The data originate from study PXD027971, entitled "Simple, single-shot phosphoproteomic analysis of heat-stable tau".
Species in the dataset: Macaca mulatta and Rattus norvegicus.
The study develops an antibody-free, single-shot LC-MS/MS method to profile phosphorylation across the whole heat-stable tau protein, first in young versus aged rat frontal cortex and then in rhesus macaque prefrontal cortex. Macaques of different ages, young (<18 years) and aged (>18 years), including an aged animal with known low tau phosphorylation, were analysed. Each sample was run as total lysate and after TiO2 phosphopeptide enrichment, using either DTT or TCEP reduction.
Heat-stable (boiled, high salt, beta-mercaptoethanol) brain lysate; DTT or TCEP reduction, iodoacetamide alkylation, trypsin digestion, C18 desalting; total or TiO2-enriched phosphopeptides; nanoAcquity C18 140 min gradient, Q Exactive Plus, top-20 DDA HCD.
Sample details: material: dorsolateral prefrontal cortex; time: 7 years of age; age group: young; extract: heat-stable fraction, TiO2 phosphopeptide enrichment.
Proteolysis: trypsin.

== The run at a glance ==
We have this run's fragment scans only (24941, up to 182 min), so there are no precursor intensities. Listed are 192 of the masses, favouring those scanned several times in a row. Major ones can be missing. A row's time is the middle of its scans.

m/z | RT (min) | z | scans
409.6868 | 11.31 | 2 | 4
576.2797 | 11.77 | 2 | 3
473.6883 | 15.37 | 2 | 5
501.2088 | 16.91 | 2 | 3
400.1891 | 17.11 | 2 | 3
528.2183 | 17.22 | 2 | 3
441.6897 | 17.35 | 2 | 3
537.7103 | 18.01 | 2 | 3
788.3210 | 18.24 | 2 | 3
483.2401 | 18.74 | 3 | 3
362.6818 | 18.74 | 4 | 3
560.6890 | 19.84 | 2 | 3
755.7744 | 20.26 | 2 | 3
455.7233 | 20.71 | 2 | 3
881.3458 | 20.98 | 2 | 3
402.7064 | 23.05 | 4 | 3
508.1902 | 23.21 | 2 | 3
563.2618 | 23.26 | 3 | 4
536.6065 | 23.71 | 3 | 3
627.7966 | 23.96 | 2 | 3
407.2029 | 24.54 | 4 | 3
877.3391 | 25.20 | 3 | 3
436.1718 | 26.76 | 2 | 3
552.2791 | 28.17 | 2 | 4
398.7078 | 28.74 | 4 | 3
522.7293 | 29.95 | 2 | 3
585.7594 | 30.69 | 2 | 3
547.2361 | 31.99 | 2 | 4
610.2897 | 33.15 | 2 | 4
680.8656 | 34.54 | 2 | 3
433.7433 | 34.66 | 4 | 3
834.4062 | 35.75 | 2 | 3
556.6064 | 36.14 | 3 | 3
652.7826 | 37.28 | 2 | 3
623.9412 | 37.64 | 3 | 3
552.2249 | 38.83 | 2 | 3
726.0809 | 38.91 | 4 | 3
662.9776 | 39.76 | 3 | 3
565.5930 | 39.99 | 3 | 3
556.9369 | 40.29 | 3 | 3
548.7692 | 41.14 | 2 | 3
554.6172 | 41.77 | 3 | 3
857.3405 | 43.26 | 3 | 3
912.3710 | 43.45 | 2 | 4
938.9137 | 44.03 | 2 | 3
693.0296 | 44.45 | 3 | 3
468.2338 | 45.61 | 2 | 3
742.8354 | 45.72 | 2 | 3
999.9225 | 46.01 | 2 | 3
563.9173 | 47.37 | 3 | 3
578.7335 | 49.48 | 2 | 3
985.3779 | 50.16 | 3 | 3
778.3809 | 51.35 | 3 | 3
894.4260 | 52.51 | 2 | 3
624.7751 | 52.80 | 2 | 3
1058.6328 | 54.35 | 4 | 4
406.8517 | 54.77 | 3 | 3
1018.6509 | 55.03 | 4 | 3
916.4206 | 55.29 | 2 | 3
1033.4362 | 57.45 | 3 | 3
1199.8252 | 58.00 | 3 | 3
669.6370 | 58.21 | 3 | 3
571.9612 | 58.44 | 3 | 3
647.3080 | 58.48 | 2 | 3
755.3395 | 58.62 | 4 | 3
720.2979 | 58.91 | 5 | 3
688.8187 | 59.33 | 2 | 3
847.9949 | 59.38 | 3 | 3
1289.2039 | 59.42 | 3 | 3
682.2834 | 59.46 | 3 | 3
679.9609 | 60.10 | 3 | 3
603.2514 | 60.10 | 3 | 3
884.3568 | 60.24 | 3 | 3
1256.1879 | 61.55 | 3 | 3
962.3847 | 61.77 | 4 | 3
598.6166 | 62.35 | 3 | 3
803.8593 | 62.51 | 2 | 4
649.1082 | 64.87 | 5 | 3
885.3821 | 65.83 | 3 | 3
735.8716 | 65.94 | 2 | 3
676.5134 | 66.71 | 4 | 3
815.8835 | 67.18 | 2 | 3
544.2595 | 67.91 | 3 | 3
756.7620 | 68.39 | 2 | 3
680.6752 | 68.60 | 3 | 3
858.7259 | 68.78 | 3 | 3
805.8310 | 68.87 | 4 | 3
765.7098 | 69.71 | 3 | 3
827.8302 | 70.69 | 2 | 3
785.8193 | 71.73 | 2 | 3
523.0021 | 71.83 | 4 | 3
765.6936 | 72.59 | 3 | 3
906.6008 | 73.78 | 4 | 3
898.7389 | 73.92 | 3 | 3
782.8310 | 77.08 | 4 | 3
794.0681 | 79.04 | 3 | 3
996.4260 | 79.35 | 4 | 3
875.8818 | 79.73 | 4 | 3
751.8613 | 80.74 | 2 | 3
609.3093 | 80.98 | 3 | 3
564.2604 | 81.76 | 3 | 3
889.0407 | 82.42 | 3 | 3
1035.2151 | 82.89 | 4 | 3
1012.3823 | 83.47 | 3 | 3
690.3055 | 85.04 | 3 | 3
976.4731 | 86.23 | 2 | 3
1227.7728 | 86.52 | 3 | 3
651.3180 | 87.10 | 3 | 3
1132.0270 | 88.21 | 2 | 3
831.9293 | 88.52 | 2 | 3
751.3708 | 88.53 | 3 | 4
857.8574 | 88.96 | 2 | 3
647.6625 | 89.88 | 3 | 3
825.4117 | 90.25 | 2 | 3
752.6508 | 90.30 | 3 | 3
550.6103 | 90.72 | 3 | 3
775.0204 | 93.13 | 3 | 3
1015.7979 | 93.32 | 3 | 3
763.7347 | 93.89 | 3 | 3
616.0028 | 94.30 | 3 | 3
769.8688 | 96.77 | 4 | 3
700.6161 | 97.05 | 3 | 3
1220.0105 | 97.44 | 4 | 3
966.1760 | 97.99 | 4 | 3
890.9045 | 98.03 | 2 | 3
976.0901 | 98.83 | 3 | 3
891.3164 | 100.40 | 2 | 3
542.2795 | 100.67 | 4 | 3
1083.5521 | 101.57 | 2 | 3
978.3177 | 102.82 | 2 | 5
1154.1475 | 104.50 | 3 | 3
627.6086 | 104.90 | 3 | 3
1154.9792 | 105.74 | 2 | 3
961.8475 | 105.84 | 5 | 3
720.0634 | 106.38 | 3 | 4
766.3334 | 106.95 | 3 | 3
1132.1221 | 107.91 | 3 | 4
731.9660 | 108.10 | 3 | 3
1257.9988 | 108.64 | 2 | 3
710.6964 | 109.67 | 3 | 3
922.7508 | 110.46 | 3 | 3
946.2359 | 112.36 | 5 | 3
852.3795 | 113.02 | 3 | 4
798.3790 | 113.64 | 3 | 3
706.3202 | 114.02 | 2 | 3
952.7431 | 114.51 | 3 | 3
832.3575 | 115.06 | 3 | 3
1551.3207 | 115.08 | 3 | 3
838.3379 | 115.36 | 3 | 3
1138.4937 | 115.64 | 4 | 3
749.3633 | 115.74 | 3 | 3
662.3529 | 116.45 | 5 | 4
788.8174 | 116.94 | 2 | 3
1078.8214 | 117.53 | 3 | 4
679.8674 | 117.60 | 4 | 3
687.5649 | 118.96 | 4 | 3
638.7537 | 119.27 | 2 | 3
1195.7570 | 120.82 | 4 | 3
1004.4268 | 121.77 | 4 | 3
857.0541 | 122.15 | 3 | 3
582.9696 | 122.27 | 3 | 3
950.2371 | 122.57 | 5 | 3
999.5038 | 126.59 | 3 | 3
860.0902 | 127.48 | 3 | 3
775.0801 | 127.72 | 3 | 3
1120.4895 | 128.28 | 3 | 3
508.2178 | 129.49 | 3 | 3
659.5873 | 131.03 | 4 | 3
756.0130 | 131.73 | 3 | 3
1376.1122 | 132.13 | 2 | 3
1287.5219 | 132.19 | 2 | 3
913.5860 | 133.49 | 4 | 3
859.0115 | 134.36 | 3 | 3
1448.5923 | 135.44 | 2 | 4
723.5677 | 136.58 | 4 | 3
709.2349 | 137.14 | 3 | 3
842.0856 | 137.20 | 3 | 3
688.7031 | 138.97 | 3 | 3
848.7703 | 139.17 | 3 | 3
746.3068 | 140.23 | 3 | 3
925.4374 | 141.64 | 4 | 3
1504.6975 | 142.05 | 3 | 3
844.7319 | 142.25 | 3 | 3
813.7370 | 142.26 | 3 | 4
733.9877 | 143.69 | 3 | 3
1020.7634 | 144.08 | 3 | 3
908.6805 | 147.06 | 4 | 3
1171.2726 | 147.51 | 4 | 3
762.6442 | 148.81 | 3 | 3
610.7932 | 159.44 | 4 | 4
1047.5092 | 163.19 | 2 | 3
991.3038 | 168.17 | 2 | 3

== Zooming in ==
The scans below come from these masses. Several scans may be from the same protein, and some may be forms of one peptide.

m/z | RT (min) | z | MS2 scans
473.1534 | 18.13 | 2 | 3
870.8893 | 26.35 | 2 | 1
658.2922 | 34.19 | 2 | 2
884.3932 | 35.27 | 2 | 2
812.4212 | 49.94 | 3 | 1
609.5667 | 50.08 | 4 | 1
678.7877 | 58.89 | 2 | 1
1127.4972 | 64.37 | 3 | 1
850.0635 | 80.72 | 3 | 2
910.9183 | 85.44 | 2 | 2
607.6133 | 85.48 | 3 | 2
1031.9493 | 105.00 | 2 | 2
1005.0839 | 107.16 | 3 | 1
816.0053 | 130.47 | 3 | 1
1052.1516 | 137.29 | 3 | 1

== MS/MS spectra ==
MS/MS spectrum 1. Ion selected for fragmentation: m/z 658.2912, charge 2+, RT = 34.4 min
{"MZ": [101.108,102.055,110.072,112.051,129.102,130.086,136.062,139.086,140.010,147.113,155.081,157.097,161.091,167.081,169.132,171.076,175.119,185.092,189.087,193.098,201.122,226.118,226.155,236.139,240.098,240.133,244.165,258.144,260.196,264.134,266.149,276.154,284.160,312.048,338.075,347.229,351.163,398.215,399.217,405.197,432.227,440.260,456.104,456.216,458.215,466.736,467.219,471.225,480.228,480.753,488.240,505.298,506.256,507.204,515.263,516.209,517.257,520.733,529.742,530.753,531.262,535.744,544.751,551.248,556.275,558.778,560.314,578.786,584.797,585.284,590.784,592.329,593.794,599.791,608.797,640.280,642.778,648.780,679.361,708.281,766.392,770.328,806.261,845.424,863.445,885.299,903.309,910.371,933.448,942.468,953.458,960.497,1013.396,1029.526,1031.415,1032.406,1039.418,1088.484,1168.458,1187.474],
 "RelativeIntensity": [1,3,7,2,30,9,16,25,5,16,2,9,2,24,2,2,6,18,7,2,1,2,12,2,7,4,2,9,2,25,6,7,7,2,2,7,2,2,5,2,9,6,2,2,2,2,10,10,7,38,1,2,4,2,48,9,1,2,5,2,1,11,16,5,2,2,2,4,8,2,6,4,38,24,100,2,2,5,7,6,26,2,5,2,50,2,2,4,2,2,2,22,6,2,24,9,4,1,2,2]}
Peptide call: TSS(+79.97)PPSSSSASLK (confidence 0.99)
From: Muscular LMNA interacting protein (MLIP, F7EI76)
Assigned peaks:
m/z 147.11: y1
m/z 260.20: y2
m/z 347.23: y3
m/z 505.30: y5
m/z 592.33: y6
m/z 679.36: y7
m/z 766.39: y8
m/z 863.45: y9
m/z 432.23: y9++
m/z 960.50: y10
m/z 480.75: y10++
m/z 189.09: b2
m/z 129.10: y1-H2O
m/z 130.09: y1-NH3
m/z 1029.53: y11-H3PO4
m/z 515.26: y11-H3PO4++
m/z 558.78: y12-H3PO4++
m/z 171.08: b2-H2O
m/z 338.08: b3-H2O
m/z 161.09: a2
m/z 101.11: K immonium

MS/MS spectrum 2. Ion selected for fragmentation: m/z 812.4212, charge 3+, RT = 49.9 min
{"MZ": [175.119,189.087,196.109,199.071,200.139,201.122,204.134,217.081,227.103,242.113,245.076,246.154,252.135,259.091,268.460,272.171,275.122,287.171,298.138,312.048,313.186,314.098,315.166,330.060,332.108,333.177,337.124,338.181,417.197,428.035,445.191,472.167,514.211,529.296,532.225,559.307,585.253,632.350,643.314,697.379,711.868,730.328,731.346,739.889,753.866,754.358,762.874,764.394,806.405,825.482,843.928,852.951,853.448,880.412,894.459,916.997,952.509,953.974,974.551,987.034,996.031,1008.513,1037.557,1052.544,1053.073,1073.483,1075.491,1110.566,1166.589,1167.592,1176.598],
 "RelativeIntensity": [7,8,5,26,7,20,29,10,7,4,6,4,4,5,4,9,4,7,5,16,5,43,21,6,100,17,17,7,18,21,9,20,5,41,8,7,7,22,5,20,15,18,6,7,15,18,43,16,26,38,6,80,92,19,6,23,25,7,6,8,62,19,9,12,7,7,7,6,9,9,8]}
Peptide call: DTDISAKPEGVREPDKPAPVEGK (confidence 0.99)
From: Reticulon (RTN1, I2CY00)
Assigned peaks:
m/z 204.13: y2
m/z 333.18: y3
m/z 529.30: y5
m/z 697.38: y7
m/z 825.48: y8
m/z 1037.56: y10
m/z 1166.59: y11
m/z 739.89: y14++
m/z 852.95: y16++
m/z 917.00: y17++
m/z 952.51: y18++
m/z 996.03: y19++
m/z 217.08: b2
m/z 332.11: b3
m/z 445.19: b4
m/z 532.23: b5
m/z 731.35: b7
m/z 953.97: b18++
m/z 315.17: y3-H2O
m/z 843.93: y16-H2O++
m/z 987.03: y19-H2O++
m/z 199.07: b2-H2O
m/z 314.10: b3-H2O
m/z 514.21: b5-H2O
m/z 585.25: b6-H2O
m/z 189.09: a2
m/z 417.20: a4
m/z 806.41: prec-H2O+++
m/z 200.14: internal AK
m/z 201.12: internal IS
m/z 227.10: internal PE
m/z 287.17: internal SAK
m/z 853.45: y16++ isotope
m/z 1167.59: y11 isotope

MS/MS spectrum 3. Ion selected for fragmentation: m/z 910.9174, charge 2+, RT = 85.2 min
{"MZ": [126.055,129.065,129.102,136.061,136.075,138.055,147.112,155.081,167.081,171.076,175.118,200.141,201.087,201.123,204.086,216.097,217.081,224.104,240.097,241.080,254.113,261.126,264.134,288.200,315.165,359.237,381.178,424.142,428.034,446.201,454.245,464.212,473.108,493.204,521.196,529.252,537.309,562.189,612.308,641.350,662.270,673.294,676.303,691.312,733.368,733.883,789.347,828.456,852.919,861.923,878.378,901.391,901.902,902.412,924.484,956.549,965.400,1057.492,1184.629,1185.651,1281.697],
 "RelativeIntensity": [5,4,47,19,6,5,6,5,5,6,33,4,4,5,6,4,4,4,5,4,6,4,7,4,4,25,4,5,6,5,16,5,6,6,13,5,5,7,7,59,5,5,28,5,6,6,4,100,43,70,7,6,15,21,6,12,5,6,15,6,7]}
Peptide call: EQDS(+79.97)PPMKPGSLDAIR (confidence 0.99)
From: Reticulon (RTN1, I2CY00)
Assigned peaks:
m/z 175.12: y1
m/z 288.20: y2
m/z 359.24: y3
m/z 828.46: y8
m/z 956.55: y9
m/z 1184.63: y11
m/z 1281.70: y12
m/z 641.35: y12++
m/z 733.37: y14-H3PO4++
m/z 240.10: b2-H2O
m/z 241.08: b2-NH3
m/z 861.92: prec-H3PO4++
m/z 901.90: prec-H2O++
m/z 902.41: prec-NH3++
m/z 155.08: internal PG
m/z 201.12: internal SL
m/z 454.25: internal PPMK

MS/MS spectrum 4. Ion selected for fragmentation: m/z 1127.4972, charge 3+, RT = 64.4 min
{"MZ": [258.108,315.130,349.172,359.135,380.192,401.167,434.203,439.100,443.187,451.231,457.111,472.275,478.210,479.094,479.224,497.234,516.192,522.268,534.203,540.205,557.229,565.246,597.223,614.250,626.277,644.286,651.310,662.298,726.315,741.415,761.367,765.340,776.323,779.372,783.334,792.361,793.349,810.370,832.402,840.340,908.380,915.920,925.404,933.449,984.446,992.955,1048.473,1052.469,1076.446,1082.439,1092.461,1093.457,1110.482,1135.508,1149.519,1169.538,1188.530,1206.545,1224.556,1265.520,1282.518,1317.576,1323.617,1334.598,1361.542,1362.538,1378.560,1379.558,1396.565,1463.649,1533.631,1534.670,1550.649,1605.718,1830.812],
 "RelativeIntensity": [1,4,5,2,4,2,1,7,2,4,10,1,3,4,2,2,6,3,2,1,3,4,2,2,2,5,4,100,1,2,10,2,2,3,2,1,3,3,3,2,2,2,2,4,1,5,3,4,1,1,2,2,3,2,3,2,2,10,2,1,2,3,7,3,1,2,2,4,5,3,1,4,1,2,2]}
Peptide call: NAEQNGPVDGQGDNPGPQAAEQGTDTAVPSESDK (confidence 0.99)
From: Heat shock 70 kDa protein 4 (HSPA4, G7MUB7)
Assigned peaks:
m/z 349.17: y3
m/z 478.21: y4
m/z 565.25: y5
m/z 662.30: y6
m/z 761.37: y7
m/z 832.40: y8
m/z 933.45: y9
m/z 1048.47: y10
m/z 1149.52: y11
m/z 1206.55: y12
m/z 1334.60: y13
m/z 1463.65: y14
m/z 1534.67: y15
m/z 1605.72: y16
m/z 1830.81: y18
m/z 915.92: y18++
m/z 992.96: y20++
m/z 315.13: b3
m/z 443.19: b4
m/z 557.23: b5
m/z 614.25: b6
m/z 810.37: b8
m/z 925.40: b9
m/z 1110.48: b11
m/z 1282.52: b13
m/z 1396.57: b14
m/z 1550.65: b16
m/z 644.29: y6-H2O
m/z 1188.53: y12-H2O
m/z 1317.58: y13-NH3
m/z 984.45: y20-NH3++
m/z 540.21: b5-NH3
m/z 597.22: b6-NH3
m/z 792.36: b8-H2O
m/z 793.35: b8-NH3
m/z 908.38: b9-NH3
m/z 1092.46: b11-H2O
m/z 1093.46: b11-NH3
m/z 1265.52: b13-NH3
m/z 1378.56: b14-H2O
m/z 1379.56: b14-NH3
m/z 1533.63: b16-NH3
m/z 258.11: internal EQ
m/z 380.19: internal PGPQ
m/z 401.17: internal PSES
m/z 451.23: internal PGPQA
m/z 497.23: internal PVDGQ
m/z 516.19: internal PSESD
m/z 522.27: internal PGPQAA

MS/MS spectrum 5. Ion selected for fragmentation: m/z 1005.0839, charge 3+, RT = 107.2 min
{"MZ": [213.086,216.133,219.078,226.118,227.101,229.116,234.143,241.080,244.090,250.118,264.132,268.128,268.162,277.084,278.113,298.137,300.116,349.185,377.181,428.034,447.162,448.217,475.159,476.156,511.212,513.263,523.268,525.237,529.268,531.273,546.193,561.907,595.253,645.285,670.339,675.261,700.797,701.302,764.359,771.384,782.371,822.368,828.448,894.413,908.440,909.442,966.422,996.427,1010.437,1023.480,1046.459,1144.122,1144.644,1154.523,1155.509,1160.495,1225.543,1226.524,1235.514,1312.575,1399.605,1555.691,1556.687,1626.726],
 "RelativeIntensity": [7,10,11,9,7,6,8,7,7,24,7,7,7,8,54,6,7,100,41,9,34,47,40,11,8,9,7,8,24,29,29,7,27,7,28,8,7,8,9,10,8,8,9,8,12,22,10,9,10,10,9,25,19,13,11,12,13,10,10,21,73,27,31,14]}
Peptide call: QS(+79.97)PVAMETASTGM(+15.99)AGVSSAMDHTFSTTSK (confidence 0.99)
From: Reticulon (RTN1, I2CY00)
Assigned peaks:
m/z 234.14: y2
m/z 523.27: y5
m/z 670.34: y6
m/z 771.38: y7
m/z 908.44: y8
m/z 1225.54: y11
m/z 1312.58: y12
m/z 1399.61: y13
m/z 1555.69: y15
m/z 1626.73: y16
m/z 966.42: y19++
m/z 1160.50: y23++
m/z 216.13: y2-H2O
m/z 475.16: b4-NH3
m/z 546.19: b5-NH3
m/z 268.16: internal PVA
m/z 1556.69: y15 isotope

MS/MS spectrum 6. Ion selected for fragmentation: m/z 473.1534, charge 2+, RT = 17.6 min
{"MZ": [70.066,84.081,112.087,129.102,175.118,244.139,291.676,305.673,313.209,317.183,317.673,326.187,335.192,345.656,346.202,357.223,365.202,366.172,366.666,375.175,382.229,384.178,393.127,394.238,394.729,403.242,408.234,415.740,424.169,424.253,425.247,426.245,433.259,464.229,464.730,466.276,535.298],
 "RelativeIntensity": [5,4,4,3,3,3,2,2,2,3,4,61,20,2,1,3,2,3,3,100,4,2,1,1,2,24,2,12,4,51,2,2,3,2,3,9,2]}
Peptide call: unidentified

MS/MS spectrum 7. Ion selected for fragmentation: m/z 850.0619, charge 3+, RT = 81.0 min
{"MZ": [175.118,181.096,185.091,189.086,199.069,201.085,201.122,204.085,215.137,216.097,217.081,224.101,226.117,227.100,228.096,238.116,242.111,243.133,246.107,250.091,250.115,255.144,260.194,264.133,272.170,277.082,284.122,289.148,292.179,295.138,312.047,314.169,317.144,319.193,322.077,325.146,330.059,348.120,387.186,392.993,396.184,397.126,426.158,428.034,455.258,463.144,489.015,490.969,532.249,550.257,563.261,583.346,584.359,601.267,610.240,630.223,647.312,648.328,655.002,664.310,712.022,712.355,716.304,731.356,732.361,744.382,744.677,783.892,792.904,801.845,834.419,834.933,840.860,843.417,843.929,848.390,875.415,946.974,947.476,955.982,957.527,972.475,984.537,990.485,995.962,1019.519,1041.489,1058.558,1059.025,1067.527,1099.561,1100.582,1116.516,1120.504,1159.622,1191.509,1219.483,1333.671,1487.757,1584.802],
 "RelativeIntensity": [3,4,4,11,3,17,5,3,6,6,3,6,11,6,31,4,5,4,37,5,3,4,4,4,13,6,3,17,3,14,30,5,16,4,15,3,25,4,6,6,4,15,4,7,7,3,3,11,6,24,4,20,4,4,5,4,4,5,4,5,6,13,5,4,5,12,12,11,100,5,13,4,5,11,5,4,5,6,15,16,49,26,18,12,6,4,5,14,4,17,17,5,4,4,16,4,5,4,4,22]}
Peptide call: TSGAPGS(+79.97)PQTPPGPHDSGGSLPLTPR (confidence 0.55); else TSGAPGSPQT(+79.97)PPGPHDSGGSLPLTPR (confidence 0.45)
The doubt is over which residue is modified.
From: HEXIM P-TEFb complex subunit 2 (HEXIM2, A0A5F8A9M9)
Assigned peaks, taking the likeliest candidate:
m/z 175.12: y1
m/z 272.17: y2
m/z 583.35: y5
m/z 292.18: y5++
m/z 984.54: y10
m/z 1099.56: y11
m/z 1333.67: y13
m/z 1487.76: y15
m/z 744.38: y15++
m/z 1584.80: y16
m/z 792.90: y16++
m/z 843.42: y17++
m/z 955.98: y19++
m/z 1116.52: y22++
m/z 189.09: b2
m/z 246.11: b3
m/z 317.14: b4
m/z 255.14: y2-NH3
m/z 783.89: y16-H2O++
m/z 834.42: y17-H2O++
m/z 946.97: y19-H2O++
m/z 947.48: y19-NH3++
m/z 990.49: y20-H3PO4++
m/z 1067.53: y22-H3PO4++
m/z 228.10: b3-H2O
m/z 396.18: b5-H2O
m/z 716.30: b15-H2O++
m/z 289.15: a4
m/z 201.12: internal SL
m/z 215.14: internal LT
m/z 216.10: internal SGA
m/z 226.12: internal PQ
m/z 322.08: internal PGS(+79.97)
m/z 601.27: internal PPGPHD

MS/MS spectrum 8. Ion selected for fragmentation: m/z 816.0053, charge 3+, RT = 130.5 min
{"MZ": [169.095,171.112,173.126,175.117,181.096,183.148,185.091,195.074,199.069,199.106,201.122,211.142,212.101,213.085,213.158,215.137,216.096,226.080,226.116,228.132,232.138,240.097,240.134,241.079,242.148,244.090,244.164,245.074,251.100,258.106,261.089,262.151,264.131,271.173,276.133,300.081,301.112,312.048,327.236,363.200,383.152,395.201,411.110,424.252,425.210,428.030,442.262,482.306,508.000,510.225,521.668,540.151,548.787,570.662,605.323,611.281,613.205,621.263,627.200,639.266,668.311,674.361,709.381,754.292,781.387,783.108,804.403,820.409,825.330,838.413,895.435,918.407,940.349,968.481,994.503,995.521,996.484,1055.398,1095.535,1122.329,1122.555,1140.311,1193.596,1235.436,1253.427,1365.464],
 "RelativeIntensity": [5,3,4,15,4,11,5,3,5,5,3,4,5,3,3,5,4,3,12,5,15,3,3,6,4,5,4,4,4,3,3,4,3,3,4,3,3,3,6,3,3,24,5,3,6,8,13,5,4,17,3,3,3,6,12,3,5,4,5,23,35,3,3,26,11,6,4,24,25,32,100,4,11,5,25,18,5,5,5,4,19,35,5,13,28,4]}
Peptide call: MESHS(+79.97)EDEDLAGAVGGLGWYSR (confidence 0.55); else MES(+79.97)HSEDEDLAGAVGGLGWYSR (confidence 0.45)
The doubt is over which residue is modified.
From: HEXIM P-TEFb complex subunit 2 (HEXIM2, A0A5F8A9M9)
Assigned peaks, taking the likeliest candidate:
m/z 175.12: y1
m/z 262.15: y2
m/z 425.21: y3
m/z 611.28: y4
m/z 668.31: y5
m/z 781.39: y6
m/z 838.41: y7
m/z 895.44: y8
m/z 994.50: y9
m/z 1122.56: y11
m/z 1193.60: y12
m/z 261.09: b2
m/z 1140.31: b9
m/z 570.66: b9++
m/z 627.20: b10++
m/z 820.41: y7-H2O
m/z 521.67: b9-H3PO4++
m/z 171.11: internal AV
m/z 228.13: internal GAV
m/z 242.15: internal LAG
m/z 245.07: internal ED
m/z 251.10: internal YS

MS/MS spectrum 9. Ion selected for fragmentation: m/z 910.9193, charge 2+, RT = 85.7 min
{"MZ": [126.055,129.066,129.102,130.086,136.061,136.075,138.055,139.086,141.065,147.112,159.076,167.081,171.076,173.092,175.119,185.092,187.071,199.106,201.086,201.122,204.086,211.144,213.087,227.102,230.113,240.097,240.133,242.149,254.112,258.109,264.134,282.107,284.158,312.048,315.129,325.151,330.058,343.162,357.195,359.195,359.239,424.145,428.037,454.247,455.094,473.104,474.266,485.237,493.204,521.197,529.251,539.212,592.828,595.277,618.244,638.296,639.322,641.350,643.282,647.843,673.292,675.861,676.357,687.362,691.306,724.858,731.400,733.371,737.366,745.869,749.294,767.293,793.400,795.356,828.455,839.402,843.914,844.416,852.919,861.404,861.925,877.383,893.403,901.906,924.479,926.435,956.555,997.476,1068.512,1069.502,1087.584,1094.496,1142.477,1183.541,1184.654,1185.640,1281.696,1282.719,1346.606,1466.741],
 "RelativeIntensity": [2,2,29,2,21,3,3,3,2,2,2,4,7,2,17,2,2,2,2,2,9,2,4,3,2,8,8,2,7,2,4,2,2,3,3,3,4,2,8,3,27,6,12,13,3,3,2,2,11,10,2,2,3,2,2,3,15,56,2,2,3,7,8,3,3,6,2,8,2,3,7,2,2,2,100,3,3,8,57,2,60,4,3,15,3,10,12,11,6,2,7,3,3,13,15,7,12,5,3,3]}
Same precursor as scan 3. The peaks in common include that scan's y1, y3, y8, y9, y11, y12 and y12++.
Peptide call: EQDS(+79.97)PPMKPGSLDAIR (confidence 0.99)
From: Reticulon (RTN1, I2CY00)
Assigned peaks:
m/z 175.12: y1
m/z 359.24: y3
m/z 474.27: y4
m/z 731.40: y7
m/z 828.46: y8
m/z 956.56: y9
m/z 1087.58: y10
m/z 1184.65: y11
m/z 592.83: y11++
m/z 1281.70: y12
m/z 641.35: y12++
m/z 724.86: y13++
m/z 258.11: b2
m/z 675.86: y13-H3PO4++
m/z 733.37: y14-H3PO4++
m/z 240.10: b2-H2O
m/z 539.21: b5-H3PO4
m/z 767.29: b7-H3PO4
m/z 230.11: a2
m/z 861.93: prec-H3PO4++
m/z 901.91: prec-H2O++
m/z 159.08: internal DA-CO
m/z 187.07: internal DA
m/z 201.12: internal SL
m/z 357.20: internal PMK
m/z 454.25: internal PPMK
m/z 676.36: y13-H3PO4++ isotope

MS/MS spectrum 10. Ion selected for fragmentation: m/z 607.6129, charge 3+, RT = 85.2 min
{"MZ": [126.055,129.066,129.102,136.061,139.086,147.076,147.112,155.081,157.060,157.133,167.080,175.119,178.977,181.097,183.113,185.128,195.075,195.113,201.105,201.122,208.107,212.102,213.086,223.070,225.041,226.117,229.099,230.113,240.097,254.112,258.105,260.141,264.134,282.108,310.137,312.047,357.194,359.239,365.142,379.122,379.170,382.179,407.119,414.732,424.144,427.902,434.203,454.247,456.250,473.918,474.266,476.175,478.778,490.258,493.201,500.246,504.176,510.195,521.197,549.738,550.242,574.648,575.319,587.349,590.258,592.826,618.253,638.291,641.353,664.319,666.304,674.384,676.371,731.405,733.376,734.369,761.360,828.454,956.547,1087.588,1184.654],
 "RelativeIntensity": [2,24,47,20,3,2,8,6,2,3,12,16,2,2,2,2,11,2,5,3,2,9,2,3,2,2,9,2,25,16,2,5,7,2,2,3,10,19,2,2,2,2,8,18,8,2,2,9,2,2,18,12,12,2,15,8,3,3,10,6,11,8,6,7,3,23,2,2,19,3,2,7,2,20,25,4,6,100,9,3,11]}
The same neutral mass as scan 3, at another charge and at about the same time. Shared peaks include scan 3's y1, y3, y8, y9, y11 and y12++.
Peptide call: EQDS(+79.97)PPMKPGSLDAIR (confidence 0.99)
From: Reticulon (RTN1, I2CY00)
Assigned peaks:
m/z 175.12: y1
m/z 359.24: y3
m/z 474.27: y4
m/z 587.35: y5
m/z 674.38: y6
m/z 731.41: y7
m/z 828.45: y8
m/z 414.73: y8++
m/z 956.55: y9
m/z 478.78: y9++
m/z 1087.59: y10
m/z 1184.65: y11
m/z 592.83: y11++
m/z 641.35: y12++
m/z 258.11: b2
m/z 456.25: y4-H2O
m/z 357.19: y7-H2O++
m/z 733.38: y14-H3PO4++
m/z 240.10: b2-H2O
m/z 230.11: a2
m/z 155.08: internal PG
m/z 157.13: internal AI-CO
m/z 183.11: internal SL-H2O
m/z 185.13: internal AI
m/z 195.11: internal PP
m/z 201.11: internal PM-CO
m/z 201.12: internal SL
m/z 229.10: internal PM
m/z 260.14: internal MK
m/z 454.25: internal PPMK

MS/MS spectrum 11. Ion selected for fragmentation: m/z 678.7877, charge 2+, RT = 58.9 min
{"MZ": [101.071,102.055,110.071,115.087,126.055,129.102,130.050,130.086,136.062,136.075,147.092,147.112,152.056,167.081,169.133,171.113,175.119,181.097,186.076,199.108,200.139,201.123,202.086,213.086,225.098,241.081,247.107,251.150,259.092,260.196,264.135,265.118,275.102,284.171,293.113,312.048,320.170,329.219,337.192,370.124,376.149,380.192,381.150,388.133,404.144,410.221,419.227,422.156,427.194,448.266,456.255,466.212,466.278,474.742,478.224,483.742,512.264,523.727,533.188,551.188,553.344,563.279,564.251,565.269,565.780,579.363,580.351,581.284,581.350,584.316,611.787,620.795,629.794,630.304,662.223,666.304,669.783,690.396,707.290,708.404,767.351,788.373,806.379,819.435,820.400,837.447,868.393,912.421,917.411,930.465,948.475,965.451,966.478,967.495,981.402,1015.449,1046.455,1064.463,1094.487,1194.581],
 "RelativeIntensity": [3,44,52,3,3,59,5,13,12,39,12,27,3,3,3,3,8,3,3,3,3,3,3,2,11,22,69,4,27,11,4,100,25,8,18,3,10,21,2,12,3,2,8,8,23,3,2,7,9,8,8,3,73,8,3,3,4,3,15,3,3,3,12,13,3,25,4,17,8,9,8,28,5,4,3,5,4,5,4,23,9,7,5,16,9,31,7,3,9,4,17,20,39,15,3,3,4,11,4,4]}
Peptide call: EYEEEIHS(+79.97)LK (confidence 0.99)
From: Ras/Rap GTPase-activating protein SynGAP (Syngap1, Q9QUH6, Rattus norvegicus)
Assigned peaks:
m/z 147.11: y1
m/z 260.20: y2
m/z 427.19: y3
m/z 564.25: y4
m/z 806.38: y6
m/z 1064.46: y8
m/z 293.11: b2
m/z 422.16: b3
m/z 129.10: y1-H2O
m/z 130.09: y1-NH3
m/z 329.22: y3-H3PO4
m/z 466.28: y4-H3PO4
m/z 579.36: y5-H3PO4
m/z 708.40: y6-H3PO4
m/z 788.37: y6-H2O
m/z 837.45: y7-H3PO4
m/z 917.41: y7-H2O
m/z 419.23: y7-H3PO4++
m/z 966.48: y8-H3PO4
m/z 1046.46: y8-H2O
m/z 523.73: y8-H2O++
m/z 275.10: b2-H2O
m/z 404.14: b3-H2O
m/z 533.19: b4-H2O
m/z 662.22: b5-H2O
m/z 102.06: a1
m/z 265.12: a2
m/z 629.79: prec-H3PO4++
m/z 669.78: prec-H2O++
m/z 241.08: internal EE-H2O
m/z 251.15: internal IH
m/z 259.09: internal EE
m/z 370.12: internal EEE-H2O
m/z 380.19: internal EIH
m/z 388.13: internal EEE
m/z 110.07: H immonium
m/z 136.08: Y immonium

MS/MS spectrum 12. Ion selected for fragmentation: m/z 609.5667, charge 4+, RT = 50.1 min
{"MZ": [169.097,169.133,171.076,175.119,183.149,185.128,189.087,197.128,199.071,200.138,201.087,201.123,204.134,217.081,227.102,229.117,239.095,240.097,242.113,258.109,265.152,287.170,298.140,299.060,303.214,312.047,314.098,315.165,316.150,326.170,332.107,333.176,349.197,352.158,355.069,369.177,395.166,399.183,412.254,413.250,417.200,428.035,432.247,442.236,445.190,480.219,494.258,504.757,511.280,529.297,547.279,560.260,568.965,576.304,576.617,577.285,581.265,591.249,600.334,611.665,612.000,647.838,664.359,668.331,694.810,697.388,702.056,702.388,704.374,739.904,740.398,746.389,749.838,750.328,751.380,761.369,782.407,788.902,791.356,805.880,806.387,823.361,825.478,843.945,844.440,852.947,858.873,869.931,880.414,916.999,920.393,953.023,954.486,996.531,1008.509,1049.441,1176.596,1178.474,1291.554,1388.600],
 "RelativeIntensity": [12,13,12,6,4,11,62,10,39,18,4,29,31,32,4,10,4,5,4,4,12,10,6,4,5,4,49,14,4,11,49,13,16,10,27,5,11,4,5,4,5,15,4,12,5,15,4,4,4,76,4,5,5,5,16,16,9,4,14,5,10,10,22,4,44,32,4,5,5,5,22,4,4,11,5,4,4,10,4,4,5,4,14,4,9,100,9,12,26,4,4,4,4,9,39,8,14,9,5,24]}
The same neutral mass as scan 2, at another charge and at about the same time. Recurring here: scan 2's y2, y3, y5, y7, y8, y14++, y16++ and y17++.
Peptide call: DTDISAKPEGVREPDKPAPVEGK (confidence 0.99)
From: Reticulon (RTN1, I2CY00)
Assigned peaks:
m/z 204.13: y2
m/z 333.18: y3
m/z 432.25: y4
m/z 529.30: y5
m/z 265.15: y5++
m/z 600.33: y6
m/z 697.39: y7
m/z 349.20: y7++
m/z 825.48: y8
m/z 413.25: y8++
m/z 739.90: y14++
m/z 852.95: y16++
m/z 568.97: y16+++
m/z 917.00: y17++
m/z 611.67: y17+++
m/z 664.36: y19+++
m/z 702.06: y20+++
m/z 740.40: y21+++
m/z 217.08: b2
m/z 332.11: b3
m/z 445.19: b4
m/z 805.88: b15++
m/z 869.93: b16++
m/z 315.17: y3-H2O
m/z 316.15: y3-NH3
m/z 511.28: y5-H2O
m/z 702.39: y13-H2O++
m/z 843.95: y16-H2O++
m/z 844.44: y16-NH3++
m/z 199.07: b2-H2O
m/z 314.10: b3-H2O
m/z 189.09: a2
m/z 417.20: a4
m/z 169.10: internal PA
m/z 169.13: internal PV-CO
m/z 197.13: internal PV
m/z 200.14: internal AK
m/z 201.12: internal IS
m/z 227.10: internal PE
m/z 229.12: internal DI
m/z 287.17: internal SAK
m/z 326.17: internal PVE
m/z 494.26: internal PAPVE
m/z 668.33: internal PEGVRE
m/z 612.00: y17+++ isotope
m/z 806.39: b15++ isotope

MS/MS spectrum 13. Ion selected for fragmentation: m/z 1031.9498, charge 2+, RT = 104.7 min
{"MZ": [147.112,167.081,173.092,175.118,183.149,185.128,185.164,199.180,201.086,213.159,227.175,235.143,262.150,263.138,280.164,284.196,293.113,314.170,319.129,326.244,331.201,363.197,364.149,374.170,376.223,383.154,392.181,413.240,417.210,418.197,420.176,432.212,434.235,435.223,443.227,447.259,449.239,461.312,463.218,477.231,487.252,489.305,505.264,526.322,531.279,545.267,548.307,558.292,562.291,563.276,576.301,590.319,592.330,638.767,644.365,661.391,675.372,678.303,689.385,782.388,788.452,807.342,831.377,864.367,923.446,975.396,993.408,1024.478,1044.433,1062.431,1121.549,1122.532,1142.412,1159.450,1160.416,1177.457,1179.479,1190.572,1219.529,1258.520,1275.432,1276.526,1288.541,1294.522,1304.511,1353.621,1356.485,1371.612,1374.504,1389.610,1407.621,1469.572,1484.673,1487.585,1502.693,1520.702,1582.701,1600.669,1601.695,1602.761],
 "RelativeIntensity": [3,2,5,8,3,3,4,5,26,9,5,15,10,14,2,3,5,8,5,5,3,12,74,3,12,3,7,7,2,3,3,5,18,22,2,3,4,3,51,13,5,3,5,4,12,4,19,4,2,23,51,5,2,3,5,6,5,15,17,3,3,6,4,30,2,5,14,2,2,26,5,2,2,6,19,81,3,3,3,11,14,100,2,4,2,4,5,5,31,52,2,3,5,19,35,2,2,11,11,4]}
Peptide call: AEYVLIVDS(+79.97)EGEDEATSR (confidence 0.99)
From: Muscular LMNA interacting protein (MLIP, F7EI76)
Assigned peaks:
m/z 175.12: y1
m/z 262.15: y2
m/z 363.20: y3
m/z 434.24: y4
m/z 563.28: y5
m/z 678.30: y6
m/z 807.34: y7
m/z 864.37: y8
m/z 993.41: y9
m/z 1160.42: y10
m/z 1275.43: y11
m/z 1374.50: y12
m/z 1487.59: y13
m/z 1600.67: y14
m/z 201.09: b2
m/z 364.15: b3
m/z 463.22: b4
m/z 576.30: b5
m/z 689.39: b6
m/z 788.45: b7
m/z 417.21: y4-NH3
m/z 545.27: y5-H2O
m/z 975.40: y9-H2O
m/z 1062.43: y10-H3PO4
m/z 1177.46: y11-H3PO4
m/z 1276.53: y12-H3PO4
m/z 1356.49: y12-H2O
m/z 638.77: y12-H3PO4++
m/z 1389.61: y13-H3PO4
m/z 1469.57: y13-H2O
m/z 1502.69: y14-H3PO4
m/z 558.29: b5-H2O
m/z 173.09: a2
m/z 435.22: a4
m/z 548.31: a5
m/z 661.39: a6
m/z 185.16: internal VL-CO
m/z 199.18: internal LI-CO
m/z 213.16: internal VL
m/z 227.18: internal LI
m/z 235.14: internal YV-CO
m/z 263.14: internal YV
m/z 293.11: internal EY
m/z 326.24: internal VLI
m/z 374.17: internal EYV-H2O
m/z 376.22: internal YVL
m/z 392.18: internal EYV
m/z 489.31: internal YVLI
m/z 505.26: internal EYVL

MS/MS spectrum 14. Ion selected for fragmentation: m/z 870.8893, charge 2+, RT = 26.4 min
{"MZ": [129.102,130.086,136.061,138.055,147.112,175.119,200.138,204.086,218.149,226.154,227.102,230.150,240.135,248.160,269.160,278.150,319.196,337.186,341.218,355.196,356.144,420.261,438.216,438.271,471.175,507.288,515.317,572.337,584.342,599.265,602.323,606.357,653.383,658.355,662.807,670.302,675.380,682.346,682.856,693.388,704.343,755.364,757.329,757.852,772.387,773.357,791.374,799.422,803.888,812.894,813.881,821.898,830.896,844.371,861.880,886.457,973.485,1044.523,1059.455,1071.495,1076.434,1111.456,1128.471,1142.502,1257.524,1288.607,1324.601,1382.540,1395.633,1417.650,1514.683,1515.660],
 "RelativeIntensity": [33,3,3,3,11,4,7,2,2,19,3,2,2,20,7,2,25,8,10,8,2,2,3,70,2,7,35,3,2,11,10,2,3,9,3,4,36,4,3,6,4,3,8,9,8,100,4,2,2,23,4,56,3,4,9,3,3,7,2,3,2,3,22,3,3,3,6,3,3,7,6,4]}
Peptide call: KPEEDASSSQS(+79.97)PVATK (confidence 0.98)
From: Reticulon (RTN1, I2CY00)
Assigned peaks:
m/z 147.11: y1
m/z 248.16: y2
m/z 319.20: y3
m/z 515.32: y5
m/z 1142.50: y11
m/z 1257.52: y12
m/z 226.15: b2
m/z 355.20: b3
m/z 599.27: b5
m/z 670.30: b6
m/z 757.33: b7
m/z 844.37: b8
m/z 1059.46: b10
m/z 129.10: y1-H2O
m/z 130.09: y1-NH3
m/z 230.15: y2-H2O
m/z 584.34: y6-H3PO4
m/z 799.42: y8-H3PO4
m/z 886.46: y9-H3PO4
m/z 973.49: y10-H3PO4
m/z 1044.52: y11-H3PO4
m/z 1288.61: y13-H3PO4
m/z 1417.65: y14-H3PO4
m/z 1514.68: y15-H3PO4
m/z 757.85: y15-H3PO4++
m/z 337.19: b3-H2O
m/z 1128.47: b11-H3PO4
m/z 1324.60: b13-H3PO4
m/z 662.81: b13-H3PO4++
m/z 1395.63: b14-H3PO4
m/z 821.90: prec-H3PO4++
m/z 861.88: prec-H2O++
m/z 227.10: internal PE
m/z 356.14: internal PEE

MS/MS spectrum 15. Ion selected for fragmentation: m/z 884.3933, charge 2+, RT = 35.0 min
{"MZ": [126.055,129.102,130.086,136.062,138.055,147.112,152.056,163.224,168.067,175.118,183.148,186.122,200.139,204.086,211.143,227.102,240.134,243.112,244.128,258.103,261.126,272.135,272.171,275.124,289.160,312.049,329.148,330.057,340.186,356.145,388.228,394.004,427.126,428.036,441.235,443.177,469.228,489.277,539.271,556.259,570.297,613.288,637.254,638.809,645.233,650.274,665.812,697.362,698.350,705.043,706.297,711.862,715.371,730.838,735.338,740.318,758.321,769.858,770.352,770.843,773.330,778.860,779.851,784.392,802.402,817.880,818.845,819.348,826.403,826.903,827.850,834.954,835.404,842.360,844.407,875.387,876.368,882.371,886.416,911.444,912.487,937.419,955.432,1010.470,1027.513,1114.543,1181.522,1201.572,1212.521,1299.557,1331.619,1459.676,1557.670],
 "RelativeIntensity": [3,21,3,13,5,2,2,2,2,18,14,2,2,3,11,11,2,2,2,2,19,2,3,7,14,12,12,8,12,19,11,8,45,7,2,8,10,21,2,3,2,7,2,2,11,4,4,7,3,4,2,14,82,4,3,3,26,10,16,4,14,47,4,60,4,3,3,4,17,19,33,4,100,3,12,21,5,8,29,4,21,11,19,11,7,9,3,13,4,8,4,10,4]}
Peptide call: IPEESSDKS(+79.97)PETVNR (confidence 0.99)
From: Muscular LMNA interacting protein (MLIP, F7EI76)
Assigned peaks:
m/z 175.12: y1
m/z 289.16: y2
m/z 388.23: y3
m/z 489.28: y4
m/z 715.37: y6
m/z 882.37: y7
m/z 1010.47: y8
m/z 1212.52: y10
m/z 1299.56: y11
m/z 650.27: y11++
m/z 827.85: y14++
m/z 211.14: b2
m/z 340.19: b3
m/z 469.23: b4
m/z 556.26: b5
m/z 758.32: b7
m/z 886.42: b8
m/z 740.32: b13++
m/z 272.14: y2-NH3
m/z 697.36: y6-H2O
m/z 698.35: y6-NH3
m/z 784.39: y7-H3PO4
m/z 912.49: y8-H3PO4
m/z 1027.51: y9-H3PO4
m/z 1114.54: y10-H3PO4
m/z 1201.57: y11-H3PO4
m/z 665.81: y12-H3PO4++
m/z 706.30: y12-NH3++
m/z 1459.68: y13-H3PO4
m/z 778.86: y14-H3PO4++
m/z 818.85: y14-H2O++
m/z 819.35: y14-NH3++
m/z 955.43: b9-H3PO4
m/z 1181.52: b11-H3PO4
m/z 183.15: a2
m/z 441.24: a4
m/z 835.40: prec-H3PO4++
m/z 875.39: prec-H2O++
m/z 227.10: internal PE
m/z 244.13: internal DK
m/z 356.15: internal PEE
m/z 443.18: internal PEES
m/z 645.23: internal PEESSD

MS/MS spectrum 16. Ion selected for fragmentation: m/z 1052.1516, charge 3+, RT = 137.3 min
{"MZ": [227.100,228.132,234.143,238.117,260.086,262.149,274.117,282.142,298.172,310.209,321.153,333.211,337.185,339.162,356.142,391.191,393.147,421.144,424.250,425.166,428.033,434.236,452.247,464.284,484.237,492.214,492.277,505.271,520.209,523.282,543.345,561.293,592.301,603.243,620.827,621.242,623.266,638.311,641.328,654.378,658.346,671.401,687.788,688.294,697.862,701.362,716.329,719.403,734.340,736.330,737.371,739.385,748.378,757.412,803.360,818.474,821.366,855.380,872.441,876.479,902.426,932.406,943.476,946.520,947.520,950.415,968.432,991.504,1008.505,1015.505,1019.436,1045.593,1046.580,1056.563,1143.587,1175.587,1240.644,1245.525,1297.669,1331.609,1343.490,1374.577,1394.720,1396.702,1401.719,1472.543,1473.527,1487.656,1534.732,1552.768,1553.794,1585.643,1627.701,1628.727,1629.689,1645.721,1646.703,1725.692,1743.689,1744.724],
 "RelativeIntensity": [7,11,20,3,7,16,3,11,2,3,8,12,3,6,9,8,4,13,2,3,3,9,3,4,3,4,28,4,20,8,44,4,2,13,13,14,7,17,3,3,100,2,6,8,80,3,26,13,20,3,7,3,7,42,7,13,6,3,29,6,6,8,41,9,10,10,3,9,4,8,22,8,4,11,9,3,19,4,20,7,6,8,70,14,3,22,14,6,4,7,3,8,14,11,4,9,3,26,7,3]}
Peptide call: ENGHVTISES(+79.97)PEELGTPGPSLADVPGLESR (confidence 0.70); else ENGHVTIS(+79.97)ESPEELGTPGPSLADVPGLESR (confidence 0.10); else ENGHVT(+79.97)ISESPEELGTPGPSLADVPGLESR (confidence 0.10)
The doubt is over which residue is modified.
From: Reticulon (RTN1, I2CY00)
Assigned peaks, taking the likeliest candidate:
m/z 262.15: y2
m/z 391.19: y3
m/z 561.29: y5
m/z 658.35: y6
m/z 757.41: y7
m/z 872.44: y8
m/z 943.48: y9
m/z 1056.56: y10
m/z 1143.59: y11
m/z 1240.64: y12
m/z 620.83: y12++
m/z 1297.67: y13
m/z 1394.72: y14
m/z 697.86: y14++
m/z 748.38: y15++
m/z 1552.77: y16
m/z 641.33: y6-NH3
m/z 739.39: y15-H2O++
m/z 421.14: b4-NH3
m/z 520.21: b5-NH3
m/z 734.34: b7-NH3
m/z 821.37: b8-NH3
m/z 950.42: b9-NH3
m/z 1343.49: b12-NH3
m/z 1472.54: b13-NH3
m/z 1585.64: b14-NH3
m/z 1743.69: b16-NH3
m/z 227.10: internal PE
m/z 298.17: internal PSL
m/z 339.16: internal PGPS
m/z 356.14: internal PEE
m/z 452.25: internal PGPSL
m/z 484.24: internal PSLAD
m/z 523.28: internal PGPSLA

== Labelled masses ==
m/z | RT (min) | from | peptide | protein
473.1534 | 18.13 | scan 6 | unknown | -
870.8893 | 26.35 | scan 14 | KPEEDASSSQS(+79.97)PVATK | RTN1
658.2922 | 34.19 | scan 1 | TSS(+79.97)PPSSSSASLK | MLIP
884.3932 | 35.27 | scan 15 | IPEESSDKS(+79.97)PETVNR | MLIP
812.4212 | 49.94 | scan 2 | DTDISAKPEGVREPDKPAPVEGK | RTN1
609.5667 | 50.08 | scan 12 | DTDISAKPEGVREPDKPAPVEGK | RTN1
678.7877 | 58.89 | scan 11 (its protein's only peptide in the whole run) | EYEEEIHS(+79.97)LK | Syngap1 (rests on one peptide)
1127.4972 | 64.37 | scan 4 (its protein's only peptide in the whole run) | NAEQNGPVDGQGDNPGPQAAEQGTDTAVPSESDK | HSPA4 (rests on one peptide)
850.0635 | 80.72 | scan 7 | TSGAPGS(+79.97)PQTPPGPHDSGGSLPLTPR (site uncertain) | HEXIM2
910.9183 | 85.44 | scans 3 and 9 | EQDS(+79.97)PPMKPGSLDAIR | RTN1
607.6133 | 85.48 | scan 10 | EQDS(+79.97)PPMKPGSLDAIR | RTN1
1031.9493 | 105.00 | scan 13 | AEYVLIVDS(+79.97)EGEDEATSR | MLIP
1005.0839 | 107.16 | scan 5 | QS(+79.97)PVAMETASTGM(+15.99)AGVSSAMDHTFSTTSK | RTN1
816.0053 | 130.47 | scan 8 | MESHS(+79.97)EDEDLAGAVGGLGWYSR (site uncertain) | HEXIM2
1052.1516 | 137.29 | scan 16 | ENGHVTISES(+79.97)PEELGTPGPSLADVPGLESR (site uncertain) | RTN1

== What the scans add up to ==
- Scans 1, 13 and 15: 3 peptides of Muscular LMNA interacting protein (MLIP, F7EI76). These scans cover residues 70-84, 138-155 and 345-357 of its 992 residues.
- Scans 2, 3, 5, 9, 10, 12, 14 and 16: 5 peptides of Reticulon (RTN1, I2CY00). These scans cover residues 70-98, 130-159, 226-248, 484-499 and 553-568 of its 776 residues.
- Scans 7 and 8: 2 peptides of HEXIM P-TEFb complex subunit 2 (HEXIM2, A0A5F8A9M9). These scans cover residues 76-123 of its 339 residues.